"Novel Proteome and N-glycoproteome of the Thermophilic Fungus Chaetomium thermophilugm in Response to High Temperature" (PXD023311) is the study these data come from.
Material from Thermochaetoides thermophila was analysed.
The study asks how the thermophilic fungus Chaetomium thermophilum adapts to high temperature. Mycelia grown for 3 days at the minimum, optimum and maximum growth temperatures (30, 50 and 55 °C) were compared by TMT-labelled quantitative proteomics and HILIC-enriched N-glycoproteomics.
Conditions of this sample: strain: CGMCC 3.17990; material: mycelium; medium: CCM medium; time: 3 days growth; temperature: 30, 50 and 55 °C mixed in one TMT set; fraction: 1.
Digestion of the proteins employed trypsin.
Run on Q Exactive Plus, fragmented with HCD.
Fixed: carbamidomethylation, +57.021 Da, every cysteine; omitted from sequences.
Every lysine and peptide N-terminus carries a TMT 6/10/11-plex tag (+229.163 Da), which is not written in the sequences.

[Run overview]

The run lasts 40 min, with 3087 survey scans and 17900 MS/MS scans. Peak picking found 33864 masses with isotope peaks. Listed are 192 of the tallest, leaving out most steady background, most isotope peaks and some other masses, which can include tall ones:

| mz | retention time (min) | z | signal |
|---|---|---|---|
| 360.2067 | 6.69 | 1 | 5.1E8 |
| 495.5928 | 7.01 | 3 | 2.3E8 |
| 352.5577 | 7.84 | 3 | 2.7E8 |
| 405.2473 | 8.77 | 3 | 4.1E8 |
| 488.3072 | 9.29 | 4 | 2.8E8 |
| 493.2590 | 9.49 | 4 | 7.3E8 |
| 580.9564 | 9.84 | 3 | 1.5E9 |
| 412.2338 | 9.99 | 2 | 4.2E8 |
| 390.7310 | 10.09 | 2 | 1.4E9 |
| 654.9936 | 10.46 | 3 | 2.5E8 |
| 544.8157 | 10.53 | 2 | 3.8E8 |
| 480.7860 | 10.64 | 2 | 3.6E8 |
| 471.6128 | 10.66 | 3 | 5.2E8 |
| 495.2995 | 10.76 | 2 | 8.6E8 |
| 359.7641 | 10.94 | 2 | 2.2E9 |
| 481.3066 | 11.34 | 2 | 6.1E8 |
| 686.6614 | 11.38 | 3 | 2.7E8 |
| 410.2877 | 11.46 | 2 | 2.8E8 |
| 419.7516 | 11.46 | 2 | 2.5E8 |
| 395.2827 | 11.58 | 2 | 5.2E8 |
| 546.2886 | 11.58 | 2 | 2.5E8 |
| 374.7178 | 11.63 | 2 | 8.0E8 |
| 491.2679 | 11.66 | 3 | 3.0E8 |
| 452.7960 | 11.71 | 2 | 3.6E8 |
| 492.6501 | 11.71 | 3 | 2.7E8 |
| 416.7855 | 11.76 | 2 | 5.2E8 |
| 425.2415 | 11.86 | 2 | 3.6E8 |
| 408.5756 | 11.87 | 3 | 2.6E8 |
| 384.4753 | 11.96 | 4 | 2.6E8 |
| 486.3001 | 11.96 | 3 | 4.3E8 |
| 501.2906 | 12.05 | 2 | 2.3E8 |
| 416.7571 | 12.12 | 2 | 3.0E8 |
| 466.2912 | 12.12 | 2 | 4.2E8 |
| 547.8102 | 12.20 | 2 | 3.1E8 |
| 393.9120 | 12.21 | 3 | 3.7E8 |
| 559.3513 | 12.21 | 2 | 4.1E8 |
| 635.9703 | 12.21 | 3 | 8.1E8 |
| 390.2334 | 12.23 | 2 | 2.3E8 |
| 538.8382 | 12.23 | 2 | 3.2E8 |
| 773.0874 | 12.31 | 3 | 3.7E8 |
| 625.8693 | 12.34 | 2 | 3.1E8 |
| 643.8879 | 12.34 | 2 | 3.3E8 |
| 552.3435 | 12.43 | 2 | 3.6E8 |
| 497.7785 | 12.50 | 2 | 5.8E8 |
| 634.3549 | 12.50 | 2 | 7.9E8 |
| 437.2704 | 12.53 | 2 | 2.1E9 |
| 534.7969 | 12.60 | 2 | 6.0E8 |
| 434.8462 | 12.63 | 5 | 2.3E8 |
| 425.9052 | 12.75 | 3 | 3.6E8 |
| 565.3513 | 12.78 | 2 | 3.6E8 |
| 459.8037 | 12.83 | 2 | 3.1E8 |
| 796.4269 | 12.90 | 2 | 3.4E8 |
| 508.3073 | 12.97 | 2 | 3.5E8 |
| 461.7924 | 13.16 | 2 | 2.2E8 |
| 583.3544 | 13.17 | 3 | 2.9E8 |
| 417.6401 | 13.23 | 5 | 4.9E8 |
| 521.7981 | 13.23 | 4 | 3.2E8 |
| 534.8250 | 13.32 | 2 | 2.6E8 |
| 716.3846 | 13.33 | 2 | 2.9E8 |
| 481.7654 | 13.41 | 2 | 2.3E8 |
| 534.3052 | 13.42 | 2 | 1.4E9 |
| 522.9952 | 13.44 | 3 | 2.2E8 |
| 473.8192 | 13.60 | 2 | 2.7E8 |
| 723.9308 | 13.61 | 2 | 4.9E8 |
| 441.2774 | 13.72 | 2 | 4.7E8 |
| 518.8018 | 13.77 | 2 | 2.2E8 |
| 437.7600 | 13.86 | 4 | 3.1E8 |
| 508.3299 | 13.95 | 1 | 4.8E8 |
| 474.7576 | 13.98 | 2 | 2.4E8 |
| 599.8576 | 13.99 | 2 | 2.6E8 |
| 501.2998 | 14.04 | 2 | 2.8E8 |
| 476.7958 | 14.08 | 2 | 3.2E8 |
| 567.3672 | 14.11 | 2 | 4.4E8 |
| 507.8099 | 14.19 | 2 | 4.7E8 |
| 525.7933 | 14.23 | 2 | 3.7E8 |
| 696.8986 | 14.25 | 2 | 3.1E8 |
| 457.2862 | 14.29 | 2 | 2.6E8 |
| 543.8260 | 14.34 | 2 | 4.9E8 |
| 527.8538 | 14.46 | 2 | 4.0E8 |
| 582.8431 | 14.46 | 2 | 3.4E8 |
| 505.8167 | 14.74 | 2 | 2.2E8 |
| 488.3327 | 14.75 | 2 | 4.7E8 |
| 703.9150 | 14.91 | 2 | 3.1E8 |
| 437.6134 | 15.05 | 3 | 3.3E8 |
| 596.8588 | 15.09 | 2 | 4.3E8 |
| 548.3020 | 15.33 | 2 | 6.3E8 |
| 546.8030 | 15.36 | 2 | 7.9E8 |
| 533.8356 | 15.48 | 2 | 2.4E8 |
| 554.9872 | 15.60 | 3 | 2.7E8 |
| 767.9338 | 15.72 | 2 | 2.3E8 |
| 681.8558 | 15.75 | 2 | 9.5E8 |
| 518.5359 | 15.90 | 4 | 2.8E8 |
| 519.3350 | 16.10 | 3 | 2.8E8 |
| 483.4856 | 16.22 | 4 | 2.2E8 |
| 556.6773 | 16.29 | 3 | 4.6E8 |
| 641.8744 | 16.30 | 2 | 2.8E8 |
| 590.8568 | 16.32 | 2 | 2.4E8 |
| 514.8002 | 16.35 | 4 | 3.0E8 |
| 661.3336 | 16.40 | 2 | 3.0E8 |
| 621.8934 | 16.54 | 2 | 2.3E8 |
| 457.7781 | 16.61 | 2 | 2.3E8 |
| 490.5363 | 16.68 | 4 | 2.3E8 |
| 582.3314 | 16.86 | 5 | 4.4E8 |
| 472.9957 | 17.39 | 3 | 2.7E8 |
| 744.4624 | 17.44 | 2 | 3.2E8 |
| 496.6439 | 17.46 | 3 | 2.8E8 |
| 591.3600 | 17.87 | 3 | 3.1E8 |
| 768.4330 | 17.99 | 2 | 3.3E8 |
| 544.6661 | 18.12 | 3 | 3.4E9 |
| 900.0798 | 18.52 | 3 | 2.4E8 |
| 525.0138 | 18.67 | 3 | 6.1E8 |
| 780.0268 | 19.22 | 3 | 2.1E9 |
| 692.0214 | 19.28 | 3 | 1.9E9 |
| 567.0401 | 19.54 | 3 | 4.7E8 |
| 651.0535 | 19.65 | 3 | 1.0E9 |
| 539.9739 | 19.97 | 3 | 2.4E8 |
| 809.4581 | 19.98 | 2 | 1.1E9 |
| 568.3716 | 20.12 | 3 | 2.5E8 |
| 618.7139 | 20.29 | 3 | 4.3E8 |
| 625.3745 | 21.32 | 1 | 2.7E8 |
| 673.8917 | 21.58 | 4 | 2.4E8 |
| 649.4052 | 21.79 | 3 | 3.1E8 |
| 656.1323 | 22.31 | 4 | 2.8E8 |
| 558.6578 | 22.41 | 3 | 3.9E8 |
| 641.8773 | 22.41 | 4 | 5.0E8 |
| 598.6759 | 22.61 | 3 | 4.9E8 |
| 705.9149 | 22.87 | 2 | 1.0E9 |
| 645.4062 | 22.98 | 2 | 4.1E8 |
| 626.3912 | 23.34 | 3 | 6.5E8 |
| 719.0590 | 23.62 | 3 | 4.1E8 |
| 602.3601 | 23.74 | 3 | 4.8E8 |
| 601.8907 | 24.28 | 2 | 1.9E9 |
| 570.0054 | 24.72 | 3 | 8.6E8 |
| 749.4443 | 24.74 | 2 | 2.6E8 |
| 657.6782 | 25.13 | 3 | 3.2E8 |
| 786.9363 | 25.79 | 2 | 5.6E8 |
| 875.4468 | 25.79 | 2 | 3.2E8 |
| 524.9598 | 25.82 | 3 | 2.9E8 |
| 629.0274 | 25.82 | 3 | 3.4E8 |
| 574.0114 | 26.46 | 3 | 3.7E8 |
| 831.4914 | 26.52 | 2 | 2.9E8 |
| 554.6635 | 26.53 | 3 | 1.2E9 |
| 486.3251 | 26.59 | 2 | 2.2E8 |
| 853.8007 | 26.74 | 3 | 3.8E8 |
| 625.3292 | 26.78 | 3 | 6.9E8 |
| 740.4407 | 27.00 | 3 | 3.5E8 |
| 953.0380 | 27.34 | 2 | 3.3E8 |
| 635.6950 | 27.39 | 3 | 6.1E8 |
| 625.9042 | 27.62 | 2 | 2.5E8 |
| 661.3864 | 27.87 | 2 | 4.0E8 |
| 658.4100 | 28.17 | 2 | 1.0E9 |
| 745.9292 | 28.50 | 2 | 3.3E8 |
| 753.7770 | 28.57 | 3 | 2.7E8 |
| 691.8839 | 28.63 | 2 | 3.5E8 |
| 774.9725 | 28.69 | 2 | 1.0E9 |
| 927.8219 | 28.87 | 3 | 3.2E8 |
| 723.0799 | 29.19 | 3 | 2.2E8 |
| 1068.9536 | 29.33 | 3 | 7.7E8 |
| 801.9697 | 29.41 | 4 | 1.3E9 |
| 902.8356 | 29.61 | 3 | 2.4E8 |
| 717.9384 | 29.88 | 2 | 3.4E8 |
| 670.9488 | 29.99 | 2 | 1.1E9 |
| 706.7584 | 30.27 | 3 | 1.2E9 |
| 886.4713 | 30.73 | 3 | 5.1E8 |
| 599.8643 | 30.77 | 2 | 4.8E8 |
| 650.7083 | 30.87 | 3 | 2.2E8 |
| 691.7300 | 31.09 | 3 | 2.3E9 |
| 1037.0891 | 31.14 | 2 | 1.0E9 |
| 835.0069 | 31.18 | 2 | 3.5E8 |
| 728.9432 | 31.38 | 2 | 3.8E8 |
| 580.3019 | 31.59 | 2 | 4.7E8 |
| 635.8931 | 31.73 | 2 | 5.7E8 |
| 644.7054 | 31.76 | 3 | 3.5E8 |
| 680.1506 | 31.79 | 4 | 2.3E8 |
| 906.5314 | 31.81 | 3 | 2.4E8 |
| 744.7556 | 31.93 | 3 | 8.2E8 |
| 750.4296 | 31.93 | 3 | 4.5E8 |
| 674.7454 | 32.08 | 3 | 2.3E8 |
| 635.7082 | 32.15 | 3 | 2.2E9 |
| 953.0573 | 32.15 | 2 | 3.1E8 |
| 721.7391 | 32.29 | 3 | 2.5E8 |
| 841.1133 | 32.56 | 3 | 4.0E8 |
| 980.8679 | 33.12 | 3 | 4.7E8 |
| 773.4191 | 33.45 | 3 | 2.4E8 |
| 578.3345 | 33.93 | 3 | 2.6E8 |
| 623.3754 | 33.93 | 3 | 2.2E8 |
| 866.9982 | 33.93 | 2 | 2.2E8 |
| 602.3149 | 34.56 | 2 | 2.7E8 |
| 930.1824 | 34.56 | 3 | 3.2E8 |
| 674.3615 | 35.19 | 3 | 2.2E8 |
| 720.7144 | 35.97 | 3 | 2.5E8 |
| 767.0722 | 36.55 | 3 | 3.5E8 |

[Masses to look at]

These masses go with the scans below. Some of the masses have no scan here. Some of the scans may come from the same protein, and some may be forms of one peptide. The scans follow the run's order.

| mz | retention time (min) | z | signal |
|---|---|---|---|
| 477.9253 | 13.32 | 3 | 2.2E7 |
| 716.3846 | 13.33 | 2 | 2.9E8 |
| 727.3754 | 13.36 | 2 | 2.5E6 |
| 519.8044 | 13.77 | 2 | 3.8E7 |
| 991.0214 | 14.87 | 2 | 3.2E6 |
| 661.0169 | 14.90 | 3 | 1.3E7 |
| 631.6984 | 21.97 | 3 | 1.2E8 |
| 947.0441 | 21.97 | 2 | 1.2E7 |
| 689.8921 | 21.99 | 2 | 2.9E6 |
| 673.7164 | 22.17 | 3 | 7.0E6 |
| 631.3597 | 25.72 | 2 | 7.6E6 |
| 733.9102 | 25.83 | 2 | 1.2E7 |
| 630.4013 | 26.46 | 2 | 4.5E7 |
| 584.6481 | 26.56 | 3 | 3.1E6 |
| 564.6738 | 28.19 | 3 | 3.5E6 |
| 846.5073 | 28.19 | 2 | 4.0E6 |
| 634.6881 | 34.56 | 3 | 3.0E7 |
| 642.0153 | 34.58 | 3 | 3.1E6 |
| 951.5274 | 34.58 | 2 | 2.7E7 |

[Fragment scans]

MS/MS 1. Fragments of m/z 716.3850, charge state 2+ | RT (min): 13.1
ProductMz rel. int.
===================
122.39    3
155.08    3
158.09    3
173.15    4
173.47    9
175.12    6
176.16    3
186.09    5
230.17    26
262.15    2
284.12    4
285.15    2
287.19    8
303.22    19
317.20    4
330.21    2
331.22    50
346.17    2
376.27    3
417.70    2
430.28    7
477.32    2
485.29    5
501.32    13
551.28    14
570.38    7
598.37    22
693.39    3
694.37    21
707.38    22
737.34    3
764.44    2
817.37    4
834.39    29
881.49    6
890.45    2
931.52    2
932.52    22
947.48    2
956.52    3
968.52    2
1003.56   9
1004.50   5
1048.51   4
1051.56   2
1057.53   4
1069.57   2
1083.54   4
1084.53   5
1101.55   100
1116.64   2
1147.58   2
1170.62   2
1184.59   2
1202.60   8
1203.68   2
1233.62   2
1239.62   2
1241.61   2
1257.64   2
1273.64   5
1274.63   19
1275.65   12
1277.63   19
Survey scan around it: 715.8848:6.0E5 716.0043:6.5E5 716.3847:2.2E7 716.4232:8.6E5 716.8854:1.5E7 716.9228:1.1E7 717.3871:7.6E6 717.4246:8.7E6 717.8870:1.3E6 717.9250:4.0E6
Matched peaks: 175.12: y1, 262.15: y2, 551.28: y5, 737.34: y7, 834.39: y8, 417.70: y8^2+, 947.48: y9, 1004.50: y10, 1101.55: y11, 331.22: b1, 485.29: b3, 598.37: b4, 881.49: b7, 968.52: b8, 1069.57: b9, 1170.62: b10, 1257.64: b11, 158.09: y1-NH3, 346.17: y3-NH3, 817.37: y8-NH3, 1083.54: y11-H2O, 1084.53: y11-NH3, 1051.56: b9-H2O, 303.22: a1, 570.38: a4, 707.38: precursor-H2O^2+, 155.08: int(PG), 284.12: int(PGE), 230.17: tag ion
Leading candidate: TPGLPGESTTSR (almost certain, 99%)

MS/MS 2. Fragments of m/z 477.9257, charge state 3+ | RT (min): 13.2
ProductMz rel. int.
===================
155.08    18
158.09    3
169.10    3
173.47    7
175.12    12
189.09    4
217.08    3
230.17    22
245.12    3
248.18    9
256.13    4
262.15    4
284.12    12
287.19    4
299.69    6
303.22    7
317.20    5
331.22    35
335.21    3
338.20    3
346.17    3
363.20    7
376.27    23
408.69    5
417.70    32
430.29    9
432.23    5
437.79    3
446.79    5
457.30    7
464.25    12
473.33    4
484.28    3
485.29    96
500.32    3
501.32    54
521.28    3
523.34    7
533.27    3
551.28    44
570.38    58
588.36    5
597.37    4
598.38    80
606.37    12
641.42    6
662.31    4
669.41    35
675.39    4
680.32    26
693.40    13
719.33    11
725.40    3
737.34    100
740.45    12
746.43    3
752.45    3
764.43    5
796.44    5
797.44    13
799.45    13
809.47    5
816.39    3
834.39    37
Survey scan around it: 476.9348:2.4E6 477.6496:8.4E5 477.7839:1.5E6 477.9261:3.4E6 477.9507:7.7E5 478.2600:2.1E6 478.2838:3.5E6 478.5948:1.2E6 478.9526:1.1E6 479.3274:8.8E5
The same neutral mass as scan 1, at another charge and at about the same time. Shared peaks include scan 1's b3, b4, y1, y2, y5, y7, y8 and y8^2+.
Matched peaks: 175.12: y1, 262.15: y2, 363.20: y3, 464.25: y4, 551.28: y5, 680.32: y6, 737.34: y7, 834.39: y8, 417.70: y8^2+, 331.22: b1, 485.29: b3, 598.38: b4, 752.45: b6, 158.09: y1-NH3, 245.12: y2-NH3, 346.17: y3-NH3, 533.27: y5-H2O, 662.31: y6-H2O, 719.33: y7-H2O, 816.39: y8-H2O, 408.69: y8-H2O^2+, 303.22: a1, 457.30: a3, 570.38: a4, 155.08: int(PG), 189.09: int(ST), 217.08: int(ES), 284.12: int(PGE), 230.17: tag ion
Leading candidate: TPGLPGESTTSR (almost certain, 99%)

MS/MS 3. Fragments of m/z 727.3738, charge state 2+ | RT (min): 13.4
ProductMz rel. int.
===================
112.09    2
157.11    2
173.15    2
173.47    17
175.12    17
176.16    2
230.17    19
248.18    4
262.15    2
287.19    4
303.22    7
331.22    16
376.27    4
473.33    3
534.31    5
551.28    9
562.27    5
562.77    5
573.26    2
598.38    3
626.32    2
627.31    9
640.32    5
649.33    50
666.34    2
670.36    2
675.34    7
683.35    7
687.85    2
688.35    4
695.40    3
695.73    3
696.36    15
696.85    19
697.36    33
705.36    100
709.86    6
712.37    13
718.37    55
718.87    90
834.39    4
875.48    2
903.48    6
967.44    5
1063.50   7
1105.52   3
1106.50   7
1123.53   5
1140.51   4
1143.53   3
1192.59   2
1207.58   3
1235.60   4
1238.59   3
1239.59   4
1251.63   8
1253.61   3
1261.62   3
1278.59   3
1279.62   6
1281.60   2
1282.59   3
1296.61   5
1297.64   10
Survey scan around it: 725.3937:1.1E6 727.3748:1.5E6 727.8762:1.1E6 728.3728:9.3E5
Matched peaks: 175.12: y1, 262.15: y2, 551.28: y5, 1123.53: y11, 562.27: y11^2+, 331.22: b1, 598.38: b4, 903.48: b7, 1192.59: b10, 1279.62: b11, 157.11: y1-H2O, 1105.52: y11-H2O, 1106.50: y11-NH3, 1261.62: b11-H2O, 303.22: a1, 875.48: a7, 1251.63: a11, 718.37: precursor-H2O^2+, 718.87: precursor-NH3^2+, 573.26: int(PGLPGE[+21.9819]), 112.09: imm R-NH3, 230.17: tag ion, 562.77: y11^2+ iso1
Leading candidate: TPGLPGESTTSR + a sodium ion in place of a proton (+21.982 Da) (site open) (about even, 40%)

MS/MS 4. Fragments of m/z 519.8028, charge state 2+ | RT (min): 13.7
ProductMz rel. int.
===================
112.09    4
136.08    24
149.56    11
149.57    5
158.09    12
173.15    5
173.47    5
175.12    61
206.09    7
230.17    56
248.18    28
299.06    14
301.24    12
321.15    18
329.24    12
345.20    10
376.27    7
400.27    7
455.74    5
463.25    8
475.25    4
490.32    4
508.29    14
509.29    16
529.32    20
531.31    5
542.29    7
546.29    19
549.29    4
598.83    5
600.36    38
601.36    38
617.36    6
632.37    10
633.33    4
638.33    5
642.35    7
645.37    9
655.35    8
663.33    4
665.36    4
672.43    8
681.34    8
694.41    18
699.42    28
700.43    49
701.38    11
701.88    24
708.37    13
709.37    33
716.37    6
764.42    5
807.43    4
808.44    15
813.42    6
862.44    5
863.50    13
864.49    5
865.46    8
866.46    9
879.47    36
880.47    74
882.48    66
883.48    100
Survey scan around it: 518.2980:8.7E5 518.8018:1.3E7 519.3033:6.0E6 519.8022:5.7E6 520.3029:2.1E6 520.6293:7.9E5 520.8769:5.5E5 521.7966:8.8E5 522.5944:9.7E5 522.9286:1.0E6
Matched peaks: 175.12: y1, 508.29: y4, 708.37: y6, 329.24: b1, 400.27: b2, 529.32: b3, 600.36: b4, 699.42: b5, 158.09: y1-NH3, 321.15: y2-NH3, 301.24: a1, 112.09: imm R-NH3, 136.08: imm Y, 230.17: tag ion, 509.29: y4 iso1, 601.36: b4 iso1, 700.43: b5 iso1, 709.37: y6 iso1
Leading candidate: VAEAVYR picked at isotope +2 (almost certain, 99%)

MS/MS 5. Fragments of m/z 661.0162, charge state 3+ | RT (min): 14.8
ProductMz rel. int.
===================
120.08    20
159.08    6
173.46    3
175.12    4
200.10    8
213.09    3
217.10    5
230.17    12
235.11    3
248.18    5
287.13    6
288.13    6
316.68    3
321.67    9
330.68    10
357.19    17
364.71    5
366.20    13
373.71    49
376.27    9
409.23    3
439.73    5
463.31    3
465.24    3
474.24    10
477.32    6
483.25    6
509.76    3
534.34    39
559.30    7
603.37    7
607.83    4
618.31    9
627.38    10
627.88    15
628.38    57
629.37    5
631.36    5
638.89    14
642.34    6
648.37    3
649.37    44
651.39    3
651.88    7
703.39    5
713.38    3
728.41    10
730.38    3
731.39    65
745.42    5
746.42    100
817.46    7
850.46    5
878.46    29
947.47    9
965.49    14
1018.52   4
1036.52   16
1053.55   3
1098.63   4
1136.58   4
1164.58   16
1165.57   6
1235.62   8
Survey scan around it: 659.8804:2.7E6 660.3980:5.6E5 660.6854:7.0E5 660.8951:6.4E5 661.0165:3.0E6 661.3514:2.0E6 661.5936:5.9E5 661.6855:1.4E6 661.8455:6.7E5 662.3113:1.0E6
Matched peaks: 376.27: y1, 477.32: y2, 534.34: y3, 649.37: y4, 746.42: y5, 373.71: y5^2+, 817.46: y6, 409.23: y6^2+, 559.30: b4, 731.39: b6, 878.46: b7, 965.49: b8, 1036.52: b9, 1164.58: b10, 1235.62: b11, 631.36: y4-H2O, 728.41: y5-H2O, 364.71: y5-H2O^2+, 642.34: b5-H2O, 713.38: b6-H2O, 947.47: b8-H2O, 1018.52: b9-H2O, 703.39: a6, 850.46: a7, 1136.58: a10, 159.08: int(SA), 200.10: int(AQ), 213.09: int(PN[+0.9840]), 217.10: int(FS-H2O), 235.11: int(FS), 287.13: int(NTA), 120.08: imm F, 230.17: tag ion
Leading candidate: TGGNTAFSAQAPN[+0.9840]GTK (almost certain, 99%)

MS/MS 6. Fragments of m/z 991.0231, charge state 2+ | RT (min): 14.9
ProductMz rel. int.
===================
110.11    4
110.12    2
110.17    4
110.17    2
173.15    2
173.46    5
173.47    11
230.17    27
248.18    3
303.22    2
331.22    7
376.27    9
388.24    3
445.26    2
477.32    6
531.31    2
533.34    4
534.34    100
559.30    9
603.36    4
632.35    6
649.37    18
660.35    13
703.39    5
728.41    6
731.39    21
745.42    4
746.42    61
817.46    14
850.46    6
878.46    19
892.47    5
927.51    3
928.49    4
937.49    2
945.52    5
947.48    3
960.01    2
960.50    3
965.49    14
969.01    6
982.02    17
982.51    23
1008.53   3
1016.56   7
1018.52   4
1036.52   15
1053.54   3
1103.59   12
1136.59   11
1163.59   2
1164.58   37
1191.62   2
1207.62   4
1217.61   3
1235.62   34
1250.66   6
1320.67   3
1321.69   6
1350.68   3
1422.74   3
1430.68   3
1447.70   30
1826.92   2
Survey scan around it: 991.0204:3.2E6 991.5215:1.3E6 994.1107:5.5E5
Same neutral mass as scan 5, in a different charge state and at about the same time. Shared peaks include scan 5's b10, b11, y1, y2, y3, y4, y5 and y6.
Matched peaks: 376.27: y1, 477.32: y2, 534.34: y3, 649.37: y4, 746.42: y5, 817.46: y6, 945.52: y7, 1016.56: y8, 1103.59: y9, 1250.66: y10, 1321.69: y11, 1422.74: y12, 331.22: b1, 388.24: b2, 445.26: b3, 559.30: b4, 660.35: b5, 731.39: b6, 878.46: b7, 965.49: b8, 1036.52: b9, 1164.58: b10, 1235.62: b11, 1447.70: b13, 728.41: y5-H2O, 927.51: y7-H2O, 928.49: y7-NH3, 947.48: b8-H2O, 1018.52: b9-H2O, 1217.61: b11-H2O, 1430.68: b13-NH3, 303.22: a1, 531.31: a4, 632.35: a5, 703.39: a6, 850.46: a7, 937.49: a8, 1008.53: a9, 1136.59: a10, 1207.62: a11, 982.02: precursor-H2O^2+, 982.51: precursor-NH3^2+, 230.17: tag ion
Leading candidate: TGGNTAFSAQAPN[+0.9840]GTK (almost certain, 99%)

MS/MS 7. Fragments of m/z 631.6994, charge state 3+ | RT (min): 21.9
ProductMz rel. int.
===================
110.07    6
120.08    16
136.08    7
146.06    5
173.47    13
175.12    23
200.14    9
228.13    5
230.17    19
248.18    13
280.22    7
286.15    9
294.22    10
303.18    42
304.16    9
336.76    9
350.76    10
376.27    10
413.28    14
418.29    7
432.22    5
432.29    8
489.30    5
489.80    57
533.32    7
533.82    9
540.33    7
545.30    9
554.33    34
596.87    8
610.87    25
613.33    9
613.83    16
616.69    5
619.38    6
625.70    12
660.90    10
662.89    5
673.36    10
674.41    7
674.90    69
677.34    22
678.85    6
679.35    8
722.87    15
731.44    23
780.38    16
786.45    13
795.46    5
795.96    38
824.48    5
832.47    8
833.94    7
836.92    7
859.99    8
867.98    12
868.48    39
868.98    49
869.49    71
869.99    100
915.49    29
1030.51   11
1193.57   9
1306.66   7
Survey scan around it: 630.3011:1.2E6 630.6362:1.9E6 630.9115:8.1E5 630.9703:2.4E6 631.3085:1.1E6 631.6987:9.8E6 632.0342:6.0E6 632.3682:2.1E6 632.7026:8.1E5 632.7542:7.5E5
Matched peaks: 175.12: y1, 303.18: y2, 432.22: y3, 545.30: y4, 673.36: y5, 786.45: y6, 915.49: y7, 1030.51: y8, 1193.57: y9, 1306.66: y10, 294.22: b1^2+, 350.76: b2^2+, 432.29: b3^2+, 489.80: b4^2+, 554.33: b5^2+, 610.87: b6^2+, 674.90: b7^2+, 731.44: b8^2+, 795.96: b9^2+, 859.99: b10^2+, 286.15: y2-NH3, 625.70: precursor-H2O^3+, 136.08: imm Y, 230.17: tag ion
Leading candidate: KLYDELQLEQR (almost certain, 99%)

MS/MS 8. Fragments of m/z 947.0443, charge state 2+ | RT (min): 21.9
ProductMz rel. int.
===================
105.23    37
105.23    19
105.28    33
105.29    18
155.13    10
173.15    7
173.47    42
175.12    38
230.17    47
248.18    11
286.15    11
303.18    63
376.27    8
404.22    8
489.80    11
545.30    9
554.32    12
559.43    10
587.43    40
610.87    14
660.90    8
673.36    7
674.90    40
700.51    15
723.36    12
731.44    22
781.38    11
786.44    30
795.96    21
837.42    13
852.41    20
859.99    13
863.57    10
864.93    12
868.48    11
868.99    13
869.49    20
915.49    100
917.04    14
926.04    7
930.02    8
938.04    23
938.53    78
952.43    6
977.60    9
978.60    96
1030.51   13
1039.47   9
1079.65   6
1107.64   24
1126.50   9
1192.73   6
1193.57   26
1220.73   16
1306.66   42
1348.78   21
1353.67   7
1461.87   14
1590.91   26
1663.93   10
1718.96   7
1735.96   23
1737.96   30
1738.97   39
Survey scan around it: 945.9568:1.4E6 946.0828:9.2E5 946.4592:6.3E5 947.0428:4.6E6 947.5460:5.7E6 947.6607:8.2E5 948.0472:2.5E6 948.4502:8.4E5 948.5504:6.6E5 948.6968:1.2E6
The same neutral mass as scan 7, in a different charge state and at about the same time. The peaks in common include scan 7's y2, y4, y5, y6, y7, y8, y9 and y10.
Matched peaks: 175.12: y1, 303.18: y2, 545.30: y4, 673.36: y5, 786.44: y6, 915.49: y7, 1030.51: y8, 1193.57: y9, 1306.66: y10, 587.43: b1, 700.51: b2, 863.57: b3, 978.60: b4, 1107.64: b5, 554.32: b5^2+, 1220.73: b6, 610.87: b6^2+, 1348.78: b7, 674.90: b7^2+, 1461.87: b8, 731.44: b8^2+, 1590.91: b9, 795.96: b9^2+, 1718.96: b10, 859.99: b10^2+, 286.15: y2-NH3, 559.43: a1, 1079.65: a5, 1192.73: a6, 938.04: precursor-H2O^2+, 938.53: precursor-NH3^2+, 230.17: tag ion
Leading candidate: KLYDELQLEQR (almost certain, 99%)

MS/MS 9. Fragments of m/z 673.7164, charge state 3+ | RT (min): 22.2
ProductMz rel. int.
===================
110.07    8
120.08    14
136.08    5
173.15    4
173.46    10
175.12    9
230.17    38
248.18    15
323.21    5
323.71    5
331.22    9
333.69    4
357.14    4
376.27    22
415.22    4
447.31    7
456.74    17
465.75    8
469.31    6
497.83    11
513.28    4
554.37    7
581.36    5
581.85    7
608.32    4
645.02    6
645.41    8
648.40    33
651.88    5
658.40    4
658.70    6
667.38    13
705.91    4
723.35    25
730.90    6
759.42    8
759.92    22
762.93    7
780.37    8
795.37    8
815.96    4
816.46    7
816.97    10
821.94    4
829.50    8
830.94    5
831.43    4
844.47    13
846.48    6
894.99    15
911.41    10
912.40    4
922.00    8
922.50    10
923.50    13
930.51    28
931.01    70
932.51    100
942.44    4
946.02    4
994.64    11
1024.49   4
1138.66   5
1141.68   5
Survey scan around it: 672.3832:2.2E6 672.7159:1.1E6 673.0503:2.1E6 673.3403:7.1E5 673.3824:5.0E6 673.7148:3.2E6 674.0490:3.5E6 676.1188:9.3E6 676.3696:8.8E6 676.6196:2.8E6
Matched peaks: 376.27: y1, 469.31: y4^2+, 994.64: y5, 497.83: y5^2+, 554.37: y6^2+, 648.40: y8^2+, 705.91: y9^2+, 762.93: y10^2+, 844.47: y11^2+, 331.22: b1, 608.32: b3, 723.35: b4, 780.37: b5, 911.41: b6, 1024.49: b7, 821.94: b11^2+, 667.38: precursor-H2O^3+, 120.08: imm F, 136.08: imm Y, 230.17: tag ion
Leading candidate: TYNN[+0.9840]GMLGGFKK picked at isotope +1 (highly likely, 90%)

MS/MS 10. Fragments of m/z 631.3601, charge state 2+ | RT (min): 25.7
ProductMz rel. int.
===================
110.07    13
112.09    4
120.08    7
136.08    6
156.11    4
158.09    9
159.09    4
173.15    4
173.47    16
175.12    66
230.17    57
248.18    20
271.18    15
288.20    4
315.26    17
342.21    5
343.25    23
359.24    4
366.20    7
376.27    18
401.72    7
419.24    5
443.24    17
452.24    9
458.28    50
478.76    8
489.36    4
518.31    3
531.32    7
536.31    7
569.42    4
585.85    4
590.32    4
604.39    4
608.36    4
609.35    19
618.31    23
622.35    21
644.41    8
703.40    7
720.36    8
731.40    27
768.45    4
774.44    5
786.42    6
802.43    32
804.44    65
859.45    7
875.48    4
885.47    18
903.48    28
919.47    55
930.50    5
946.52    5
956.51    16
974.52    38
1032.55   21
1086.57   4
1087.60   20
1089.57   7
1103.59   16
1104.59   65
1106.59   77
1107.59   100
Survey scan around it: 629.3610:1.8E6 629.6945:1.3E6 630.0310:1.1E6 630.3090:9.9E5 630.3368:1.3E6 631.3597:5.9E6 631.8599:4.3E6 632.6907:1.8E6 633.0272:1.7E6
Matched peaks: 175.12: y1, 288.20: y2, 359.24: y3, 531.32: y5, 644.41: y6, 804.44: y7, 919.47: y8, 343.25: b1, 458.28: b2, 618.31: b3, 731.40: b4, 802.43: b5, 903.48: b6, 974.52: b7, 1087.60: b8, 158.09: y1-NH3, 271.18: y2-NH3, 342.21: y3-NH3, 786.42: y7-H2O, 885.47: b6-H2O, 956.51: b7-H2O, 315.26: a1, 590.32: a3, 703.40: a4, 774.44: a5, 946.52: a7, 622.35: precursor-H2O^2+, 112.09: imm R-NH3, 230.17: tag ion
Leading candidate: IDCLATALR (almost certain, 99%)

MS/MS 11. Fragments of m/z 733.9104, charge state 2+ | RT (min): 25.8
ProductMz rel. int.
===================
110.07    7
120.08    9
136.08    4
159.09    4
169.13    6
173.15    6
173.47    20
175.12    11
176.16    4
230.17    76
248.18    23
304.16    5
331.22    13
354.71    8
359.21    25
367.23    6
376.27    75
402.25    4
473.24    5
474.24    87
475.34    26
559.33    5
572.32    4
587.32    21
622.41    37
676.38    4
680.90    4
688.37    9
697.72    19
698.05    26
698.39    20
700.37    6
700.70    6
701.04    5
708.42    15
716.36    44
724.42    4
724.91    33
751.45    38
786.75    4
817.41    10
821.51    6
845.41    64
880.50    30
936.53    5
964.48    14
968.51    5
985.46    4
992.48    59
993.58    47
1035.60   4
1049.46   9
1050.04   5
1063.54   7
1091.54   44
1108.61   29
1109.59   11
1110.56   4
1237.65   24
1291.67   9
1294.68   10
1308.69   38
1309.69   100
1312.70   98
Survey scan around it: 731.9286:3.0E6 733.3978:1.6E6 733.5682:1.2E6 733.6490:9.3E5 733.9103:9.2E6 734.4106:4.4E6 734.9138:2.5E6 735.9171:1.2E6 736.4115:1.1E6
Matched peaks: 376.27: y1, 475.34: y2, 622.41: y3, 751.45: y4, 880.50: y5, 993.58: y6, 1108.61: y7, 359.21: b1, 474.24: b2, 587.32: b3, 716.36: b4, 845.41: b5, 992.48: b6, 1091.54: b7, 367.23: y4-H2O^2+, 331.22: a1, 559.33: a3, 688.37: a4, 817.41: a5, 964.48: a6, 1063.54: a7, 724.91: precursor-H2O^2+, 120.08: imm F, 230.17: tag ion
Leading candidate: EDLEEFVK (almost certain, 99%)

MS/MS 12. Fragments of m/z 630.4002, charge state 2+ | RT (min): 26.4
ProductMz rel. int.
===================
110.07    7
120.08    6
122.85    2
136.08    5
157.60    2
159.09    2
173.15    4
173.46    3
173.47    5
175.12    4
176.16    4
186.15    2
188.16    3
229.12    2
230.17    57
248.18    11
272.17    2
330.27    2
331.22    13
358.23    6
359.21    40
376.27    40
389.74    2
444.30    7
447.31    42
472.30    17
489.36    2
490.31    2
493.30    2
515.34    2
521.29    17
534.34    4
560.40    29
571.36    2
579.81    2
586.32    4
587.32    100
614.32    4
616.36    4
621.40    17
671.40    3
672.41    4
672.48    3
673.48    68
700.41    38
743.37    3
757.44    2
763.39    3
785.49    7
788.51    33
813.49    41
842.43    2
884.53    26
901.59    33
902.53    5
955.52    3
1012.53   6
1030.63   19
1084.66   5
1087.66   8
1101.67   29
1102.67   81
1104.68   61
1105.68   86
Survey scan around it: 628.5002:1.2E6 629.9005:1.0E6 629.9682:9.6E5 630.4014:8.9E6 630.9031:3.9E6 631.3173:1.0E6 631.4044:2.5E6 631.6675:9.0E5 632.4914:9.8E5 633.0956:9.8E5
Matched peaks: 376.27: y1, 447.31: y2, 560.40: y3, 673.48: y4, 788.51: y5, 901.59: y6, 359.21: b1, 472.30: b2, 587.32: b3, 700.41: b4, 813.49: b5, 884.53: b6, 331.22: a1, 444.30: a2, 672.41: a4, 785.49: a5, 621.40: precursor-H2O^2+, 229.12: int(LD), 230.17: tag ion
Leading candidate: ELDLLAK (almost certain, 99%)

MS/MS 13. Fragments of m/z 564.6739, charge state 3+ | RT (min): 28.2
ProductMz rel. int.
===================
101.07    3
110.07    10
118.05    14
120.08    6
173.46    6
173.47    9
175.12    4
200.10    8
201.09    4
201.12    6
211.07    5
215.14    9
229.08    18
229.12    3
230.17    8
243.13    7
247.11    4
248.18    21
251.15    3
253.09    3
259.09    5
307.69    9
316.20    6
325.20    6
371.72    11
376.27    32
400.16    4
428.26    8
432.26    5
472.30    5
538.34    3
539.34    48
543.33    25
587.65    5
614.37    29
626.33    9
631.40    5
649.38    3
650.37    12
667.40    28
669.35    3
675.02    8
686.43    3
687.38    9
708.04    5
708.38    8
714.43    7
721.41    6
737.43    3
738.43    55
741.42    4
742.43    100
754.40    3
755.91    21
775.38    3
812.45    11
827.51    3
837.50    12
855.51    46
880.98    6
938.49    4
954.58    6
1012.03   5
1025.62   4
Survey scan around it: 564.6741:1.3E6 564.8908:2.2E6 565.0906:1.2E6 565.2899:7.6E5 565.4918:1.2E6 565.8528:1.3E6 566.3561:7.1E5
Matched peaks: 376.27: y1, 539.34: y2, 667.40: y3, 738.43: y4, 837.50: y5, 472.30: b2, 543.33: b3, 614.37: b4, 742.43: b5, 855.51: b6, 954.58: b7, 1025.62: b8, 649.38: y3-H2O, 650.37: y3-NH3, 721.41: y4-NH3, 714.43: a5, 827.51: a6, 200.10: int(AQ), 101.07: imm Q, 230.17: tag ion
Leading candidate: ELAAQLVAQYK (almost certain, 99%)

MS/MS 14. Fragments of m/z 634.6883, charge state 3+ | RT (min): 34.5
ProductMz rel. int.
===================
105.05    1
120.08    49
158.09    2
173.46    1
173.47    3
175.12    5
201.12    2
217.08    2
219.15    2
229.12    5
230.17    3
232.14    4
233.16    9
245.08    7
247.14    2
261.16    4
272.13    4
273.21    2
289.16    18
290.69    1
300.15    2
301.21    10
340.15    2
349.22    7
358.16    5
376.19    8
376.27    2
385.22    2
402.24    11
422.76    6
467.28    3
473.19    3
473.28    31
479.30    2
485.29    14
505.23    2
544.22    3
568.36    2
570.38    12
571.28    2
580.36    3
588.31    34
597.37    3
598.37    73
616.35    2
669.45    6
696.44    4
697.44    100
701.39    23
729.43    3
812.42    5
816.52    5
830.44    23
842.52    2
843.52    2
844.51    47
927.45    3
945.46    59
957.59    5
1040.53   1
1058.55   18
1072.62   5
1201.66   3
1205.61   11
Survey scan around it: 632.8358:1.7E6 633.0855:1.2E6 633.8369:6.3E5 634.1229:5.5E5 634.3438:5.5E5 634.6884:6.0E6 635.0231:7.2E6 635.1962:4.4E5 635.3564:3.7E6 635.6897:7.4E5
Matched peaks: 175.12: y1, 232.14: y2, 289.16: y3, 402.24: y4, 473.28: y5, 588.31: y6, 701.39: y7, 830.44: y8, 945.46: y9, 1058.55: y10, 1205.61: y11, 301.21: b1, 485.29: b3, 598.37: b4, 697.44: b5, 844.51: b6, 957.59: b7, 1072.62: b8, 1201.66: b9, 158.09: y1-NH3, 272.13: y3-NH3, 385.22: y4-NH3, 571.28: y6-NH3, 812.42: y8-H2O, 927.45: y9-H2O, 1040.53: y10-H2O, 467.28: b3-H2O, 580.36: b4-H2O, 273.21: a1, 570.38: a4, 669.45: a5, 816.52: a6, 201.12: int(SI), 217.08: int(DE-CO), 219.15: int(VF-CO), 229.12: int(ID), 233.16: int(FI-CO), 245.08: int(DE), 247.14: int(VF), 261.16: int(FI), 300.15: int(LDA), 340.15: int(IDE-H2O), 358.16: int(IDE), 376.19: int(FID), 473.19: int(DELD), 505.23: int(FIDE), 120.08: imm F, 230.17: tag ion
Leading candidate: APSIVFIDELDAIGGR (almost certain, 99%)

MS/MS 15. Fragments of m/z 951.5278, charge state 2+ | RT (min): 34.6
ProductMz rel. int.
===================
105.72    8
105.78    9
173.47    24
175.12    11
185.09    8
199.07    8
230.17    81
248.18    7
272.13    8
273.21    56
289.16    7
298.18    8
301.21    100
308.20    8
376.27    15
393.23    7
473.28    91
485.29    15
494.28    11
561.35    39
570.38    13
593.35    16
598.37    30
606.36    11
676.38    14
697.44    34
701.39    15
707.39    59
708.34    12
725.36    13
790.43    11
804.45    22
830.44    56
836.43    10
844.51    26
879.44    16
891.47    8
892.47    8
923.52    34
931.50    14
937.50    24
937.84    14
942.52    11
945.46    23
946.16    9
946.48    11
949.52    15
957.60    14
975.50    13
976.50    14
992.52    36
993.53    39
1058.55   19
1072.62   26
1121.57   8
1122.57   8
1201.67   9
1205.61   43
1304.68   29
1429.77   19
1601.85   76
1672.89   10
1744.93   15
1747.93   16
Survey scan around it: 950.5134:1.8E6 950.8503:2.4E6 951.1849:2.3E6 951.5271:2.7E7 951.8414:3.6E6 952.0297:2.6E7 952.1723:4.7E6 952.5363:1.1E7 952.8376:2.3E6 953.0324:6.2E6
The same neutral mass as scan 14, at another charge and at about the same time. The peaks in common include scan 14's y1, y3, y5, y7, y8, y9, y10 and y11.
Matched peaks: 175.12: y1, 289.16: y3, 473.28: y5, 701.39: y7, 830.44: y8, 945.46: y9, 1058.55: y10, 1205.61: y11, 1304.68: y12, 1601.85: y15, 301.21: b1, 485.29: b3, 598.37: b4, 697.44: b5, 844.51: b6, 957.60: b7, 1072.62: b8, 1201.67: b9, 1429.77: b11, 272.13: y3-NH3, 273.21: a1, 570.38: a4, 942.52: precursor-H2O^2+, 185.09: int(PS), 298.18: int(PSI), 230.17: tag ion
Leading candidate: APSIVFIDELDAIGGR (almost certain, 99%)

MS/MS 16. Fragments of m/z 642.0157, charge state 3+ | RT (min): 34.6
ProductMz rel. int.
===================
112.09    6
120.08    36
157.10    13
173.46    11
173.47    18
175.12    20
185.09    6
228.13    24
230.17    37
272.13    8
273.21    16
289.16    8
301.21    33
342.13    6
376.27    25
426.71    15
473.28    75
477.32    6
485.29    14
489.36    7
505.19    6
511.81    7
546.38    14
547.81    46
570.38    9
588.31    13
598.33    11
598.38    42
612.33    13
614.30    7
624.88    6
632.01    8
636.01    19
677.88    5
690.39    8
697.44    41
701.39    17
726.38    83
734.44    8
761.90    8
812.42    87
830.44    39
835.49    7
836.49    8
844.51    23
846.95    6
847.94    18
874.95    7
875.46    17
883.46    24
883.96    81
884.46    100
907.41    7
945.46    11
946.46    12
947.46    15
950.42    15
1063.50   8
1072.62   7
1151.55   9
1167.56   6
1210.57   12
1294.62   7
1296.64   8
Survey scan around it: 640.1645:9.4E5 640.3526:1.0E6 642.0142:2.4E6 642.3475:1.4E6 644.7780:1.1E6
Compared with scan 14, this peptide measures about 21.98 Da heavier. Recurring here: that scan's b5, b6, y1, y3, y5, y6, y7 and y8.
Matched peaks: 175.12: y1, 289.16: y3, 473.28: y5, 588.31: y6, 701.39: y7, 830.44: y8, 614.30: y11^2+, 812.42: y15^2+, 301.21: b1, 485.29: b3, 598.38: b4, 697.44: b5, 844.51: b6, 272.13: y3-NH3, 950.42: y9-NH3, 1063.50: y10-NH3, 1210.57: y11-NH3, 273.21: a1, 570.38: a4, 636.01: precursor-H2O^3+, 157.10: int(PS-CO), 185.09: int(PS), 228.13: int(IGG), 112.09: imm R-NH3, 120.08: imm F, 230.17: tag ion
Leading candidate: APSIVFIDELDAIGGR + a sodium ion in place of a proton (+21.982 Da) (site open) (highly likely, 90%)

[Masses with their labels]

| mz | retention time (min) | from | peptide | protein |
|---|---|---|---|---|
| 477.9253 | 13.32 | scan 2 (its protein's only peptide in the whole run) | TPGLPGESTTSR | Putative mitochondrial phosphate carrier protein (G0RY88) (rests on one peptide) |
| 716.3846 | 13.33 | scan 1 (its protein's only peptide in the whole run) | TPGLPGESTTSR | Putative mitochondrial phosphate carrier protein (G0RY88) (rests on one peptide) |
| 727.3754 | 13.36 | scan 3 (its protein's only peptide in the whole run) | TPGLPGESTTSR with a sodium ion in place of a proton (+21.982 Da) (unlocalised) (only a guess) | Putative mitochondrial phosphate carrier protein (G0RY88), if the peptide is right (rests on one peptide) |
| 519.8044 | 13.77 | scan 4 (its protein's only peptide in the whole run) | VAEAVYR picked at isotope +2 | Putative mitochondrial phosphate carrier protein (G0RY88) (rests on one peptide) |
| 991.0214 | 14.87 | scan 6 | TGGNTAFSAQAPN[+0.9840]GTK | AAA+ ATPase domain-containing protein (G0RZ38) |
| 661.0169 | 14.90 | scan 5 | TGGNTAFSAQAPN[+0.9840]GTK | AAA+ ATPase domain-containing protein (G0RZ38) |
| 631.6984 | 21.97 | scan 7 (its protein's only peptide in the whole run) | KLYDELQLEQR | Putative farnesyl pyrophosphate protein (G0S7R8) (rests on one peptide) |
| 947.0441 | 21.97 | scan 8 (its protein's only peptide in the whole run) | KLYDELQLEQR | Putative farnesyl pyrophosphate protein (G0S7R8) (rests on one peptide) |
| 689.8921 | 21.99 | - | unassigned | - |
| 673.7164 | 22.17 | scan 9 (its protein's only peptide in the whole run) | TYNN[+0.9840]GMLGGFKK picked at isotope +1 | Putative mitochondrial phosphate carrier protein (G0RY88) (rests on one peptide) |
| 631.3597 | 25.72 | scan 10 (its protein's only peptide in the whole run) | IDCLATALR | Sec39 domain-containing protein (G0SG47) (rests on one peptide) |
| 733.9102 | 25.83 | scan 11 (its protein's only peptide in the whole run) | EDLEEFVK | Cystathionine beta-synthase-like protein (G0SDY2) (rests on one peptide) |
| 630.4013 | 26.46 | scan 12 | ELDLLAK | AAA+ ATPase domain-containing protein (G0RZ38) |
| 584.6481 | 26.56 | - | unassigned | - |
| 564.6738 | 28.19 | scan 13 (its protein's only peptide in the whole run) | ELAAQLVAQYK | Chromatin modification-related protein EAF3 (G0S243) (rests on one peptide) |
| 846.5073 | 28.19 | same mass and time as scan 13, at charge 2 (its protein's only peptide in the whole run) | ELAAQLVAQYK | Chromatin modification-related protein EAF3 (G0S243) (rests on one peptide) |
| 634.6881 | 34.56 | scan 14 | APSIVFIDELDAIGGR | AAA+ ATPase domain-containing protein (G0RZ38) |
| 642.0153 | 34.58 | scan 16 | APSIVFIDELDAIGGR and a sodium ion in place of a proton (+21.982 Da), position not fixed by the fragments | AAA+ ATPase domain-containing protein (G0RZ38) |
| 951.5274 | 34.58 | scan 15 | APSIVFIDELDAIGGR | AAA+ ATPase domain-containing protein (G0RZ38) |

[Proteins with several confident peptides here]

- Scans 1, 2, 4 and 9: 3 peptides of Putative mitochondrial phosphate carrier protein (CTHT_0005820, G0RY88, Chaetomium thermophilum). These scans cover residues 49-60, 192-198 and 242-253 of its 293 residues. Scan 3 may belong here too.
- Scans 5, 6, 12, 14, 15 and 16: 3 peptides of AAA+ ATPase domain-containing protein (CTHT_0001590, G0RZ38, Chaetomium thermophilum). These scans cover residues 274-289, 450-465 and 762-768 of its 865 residues.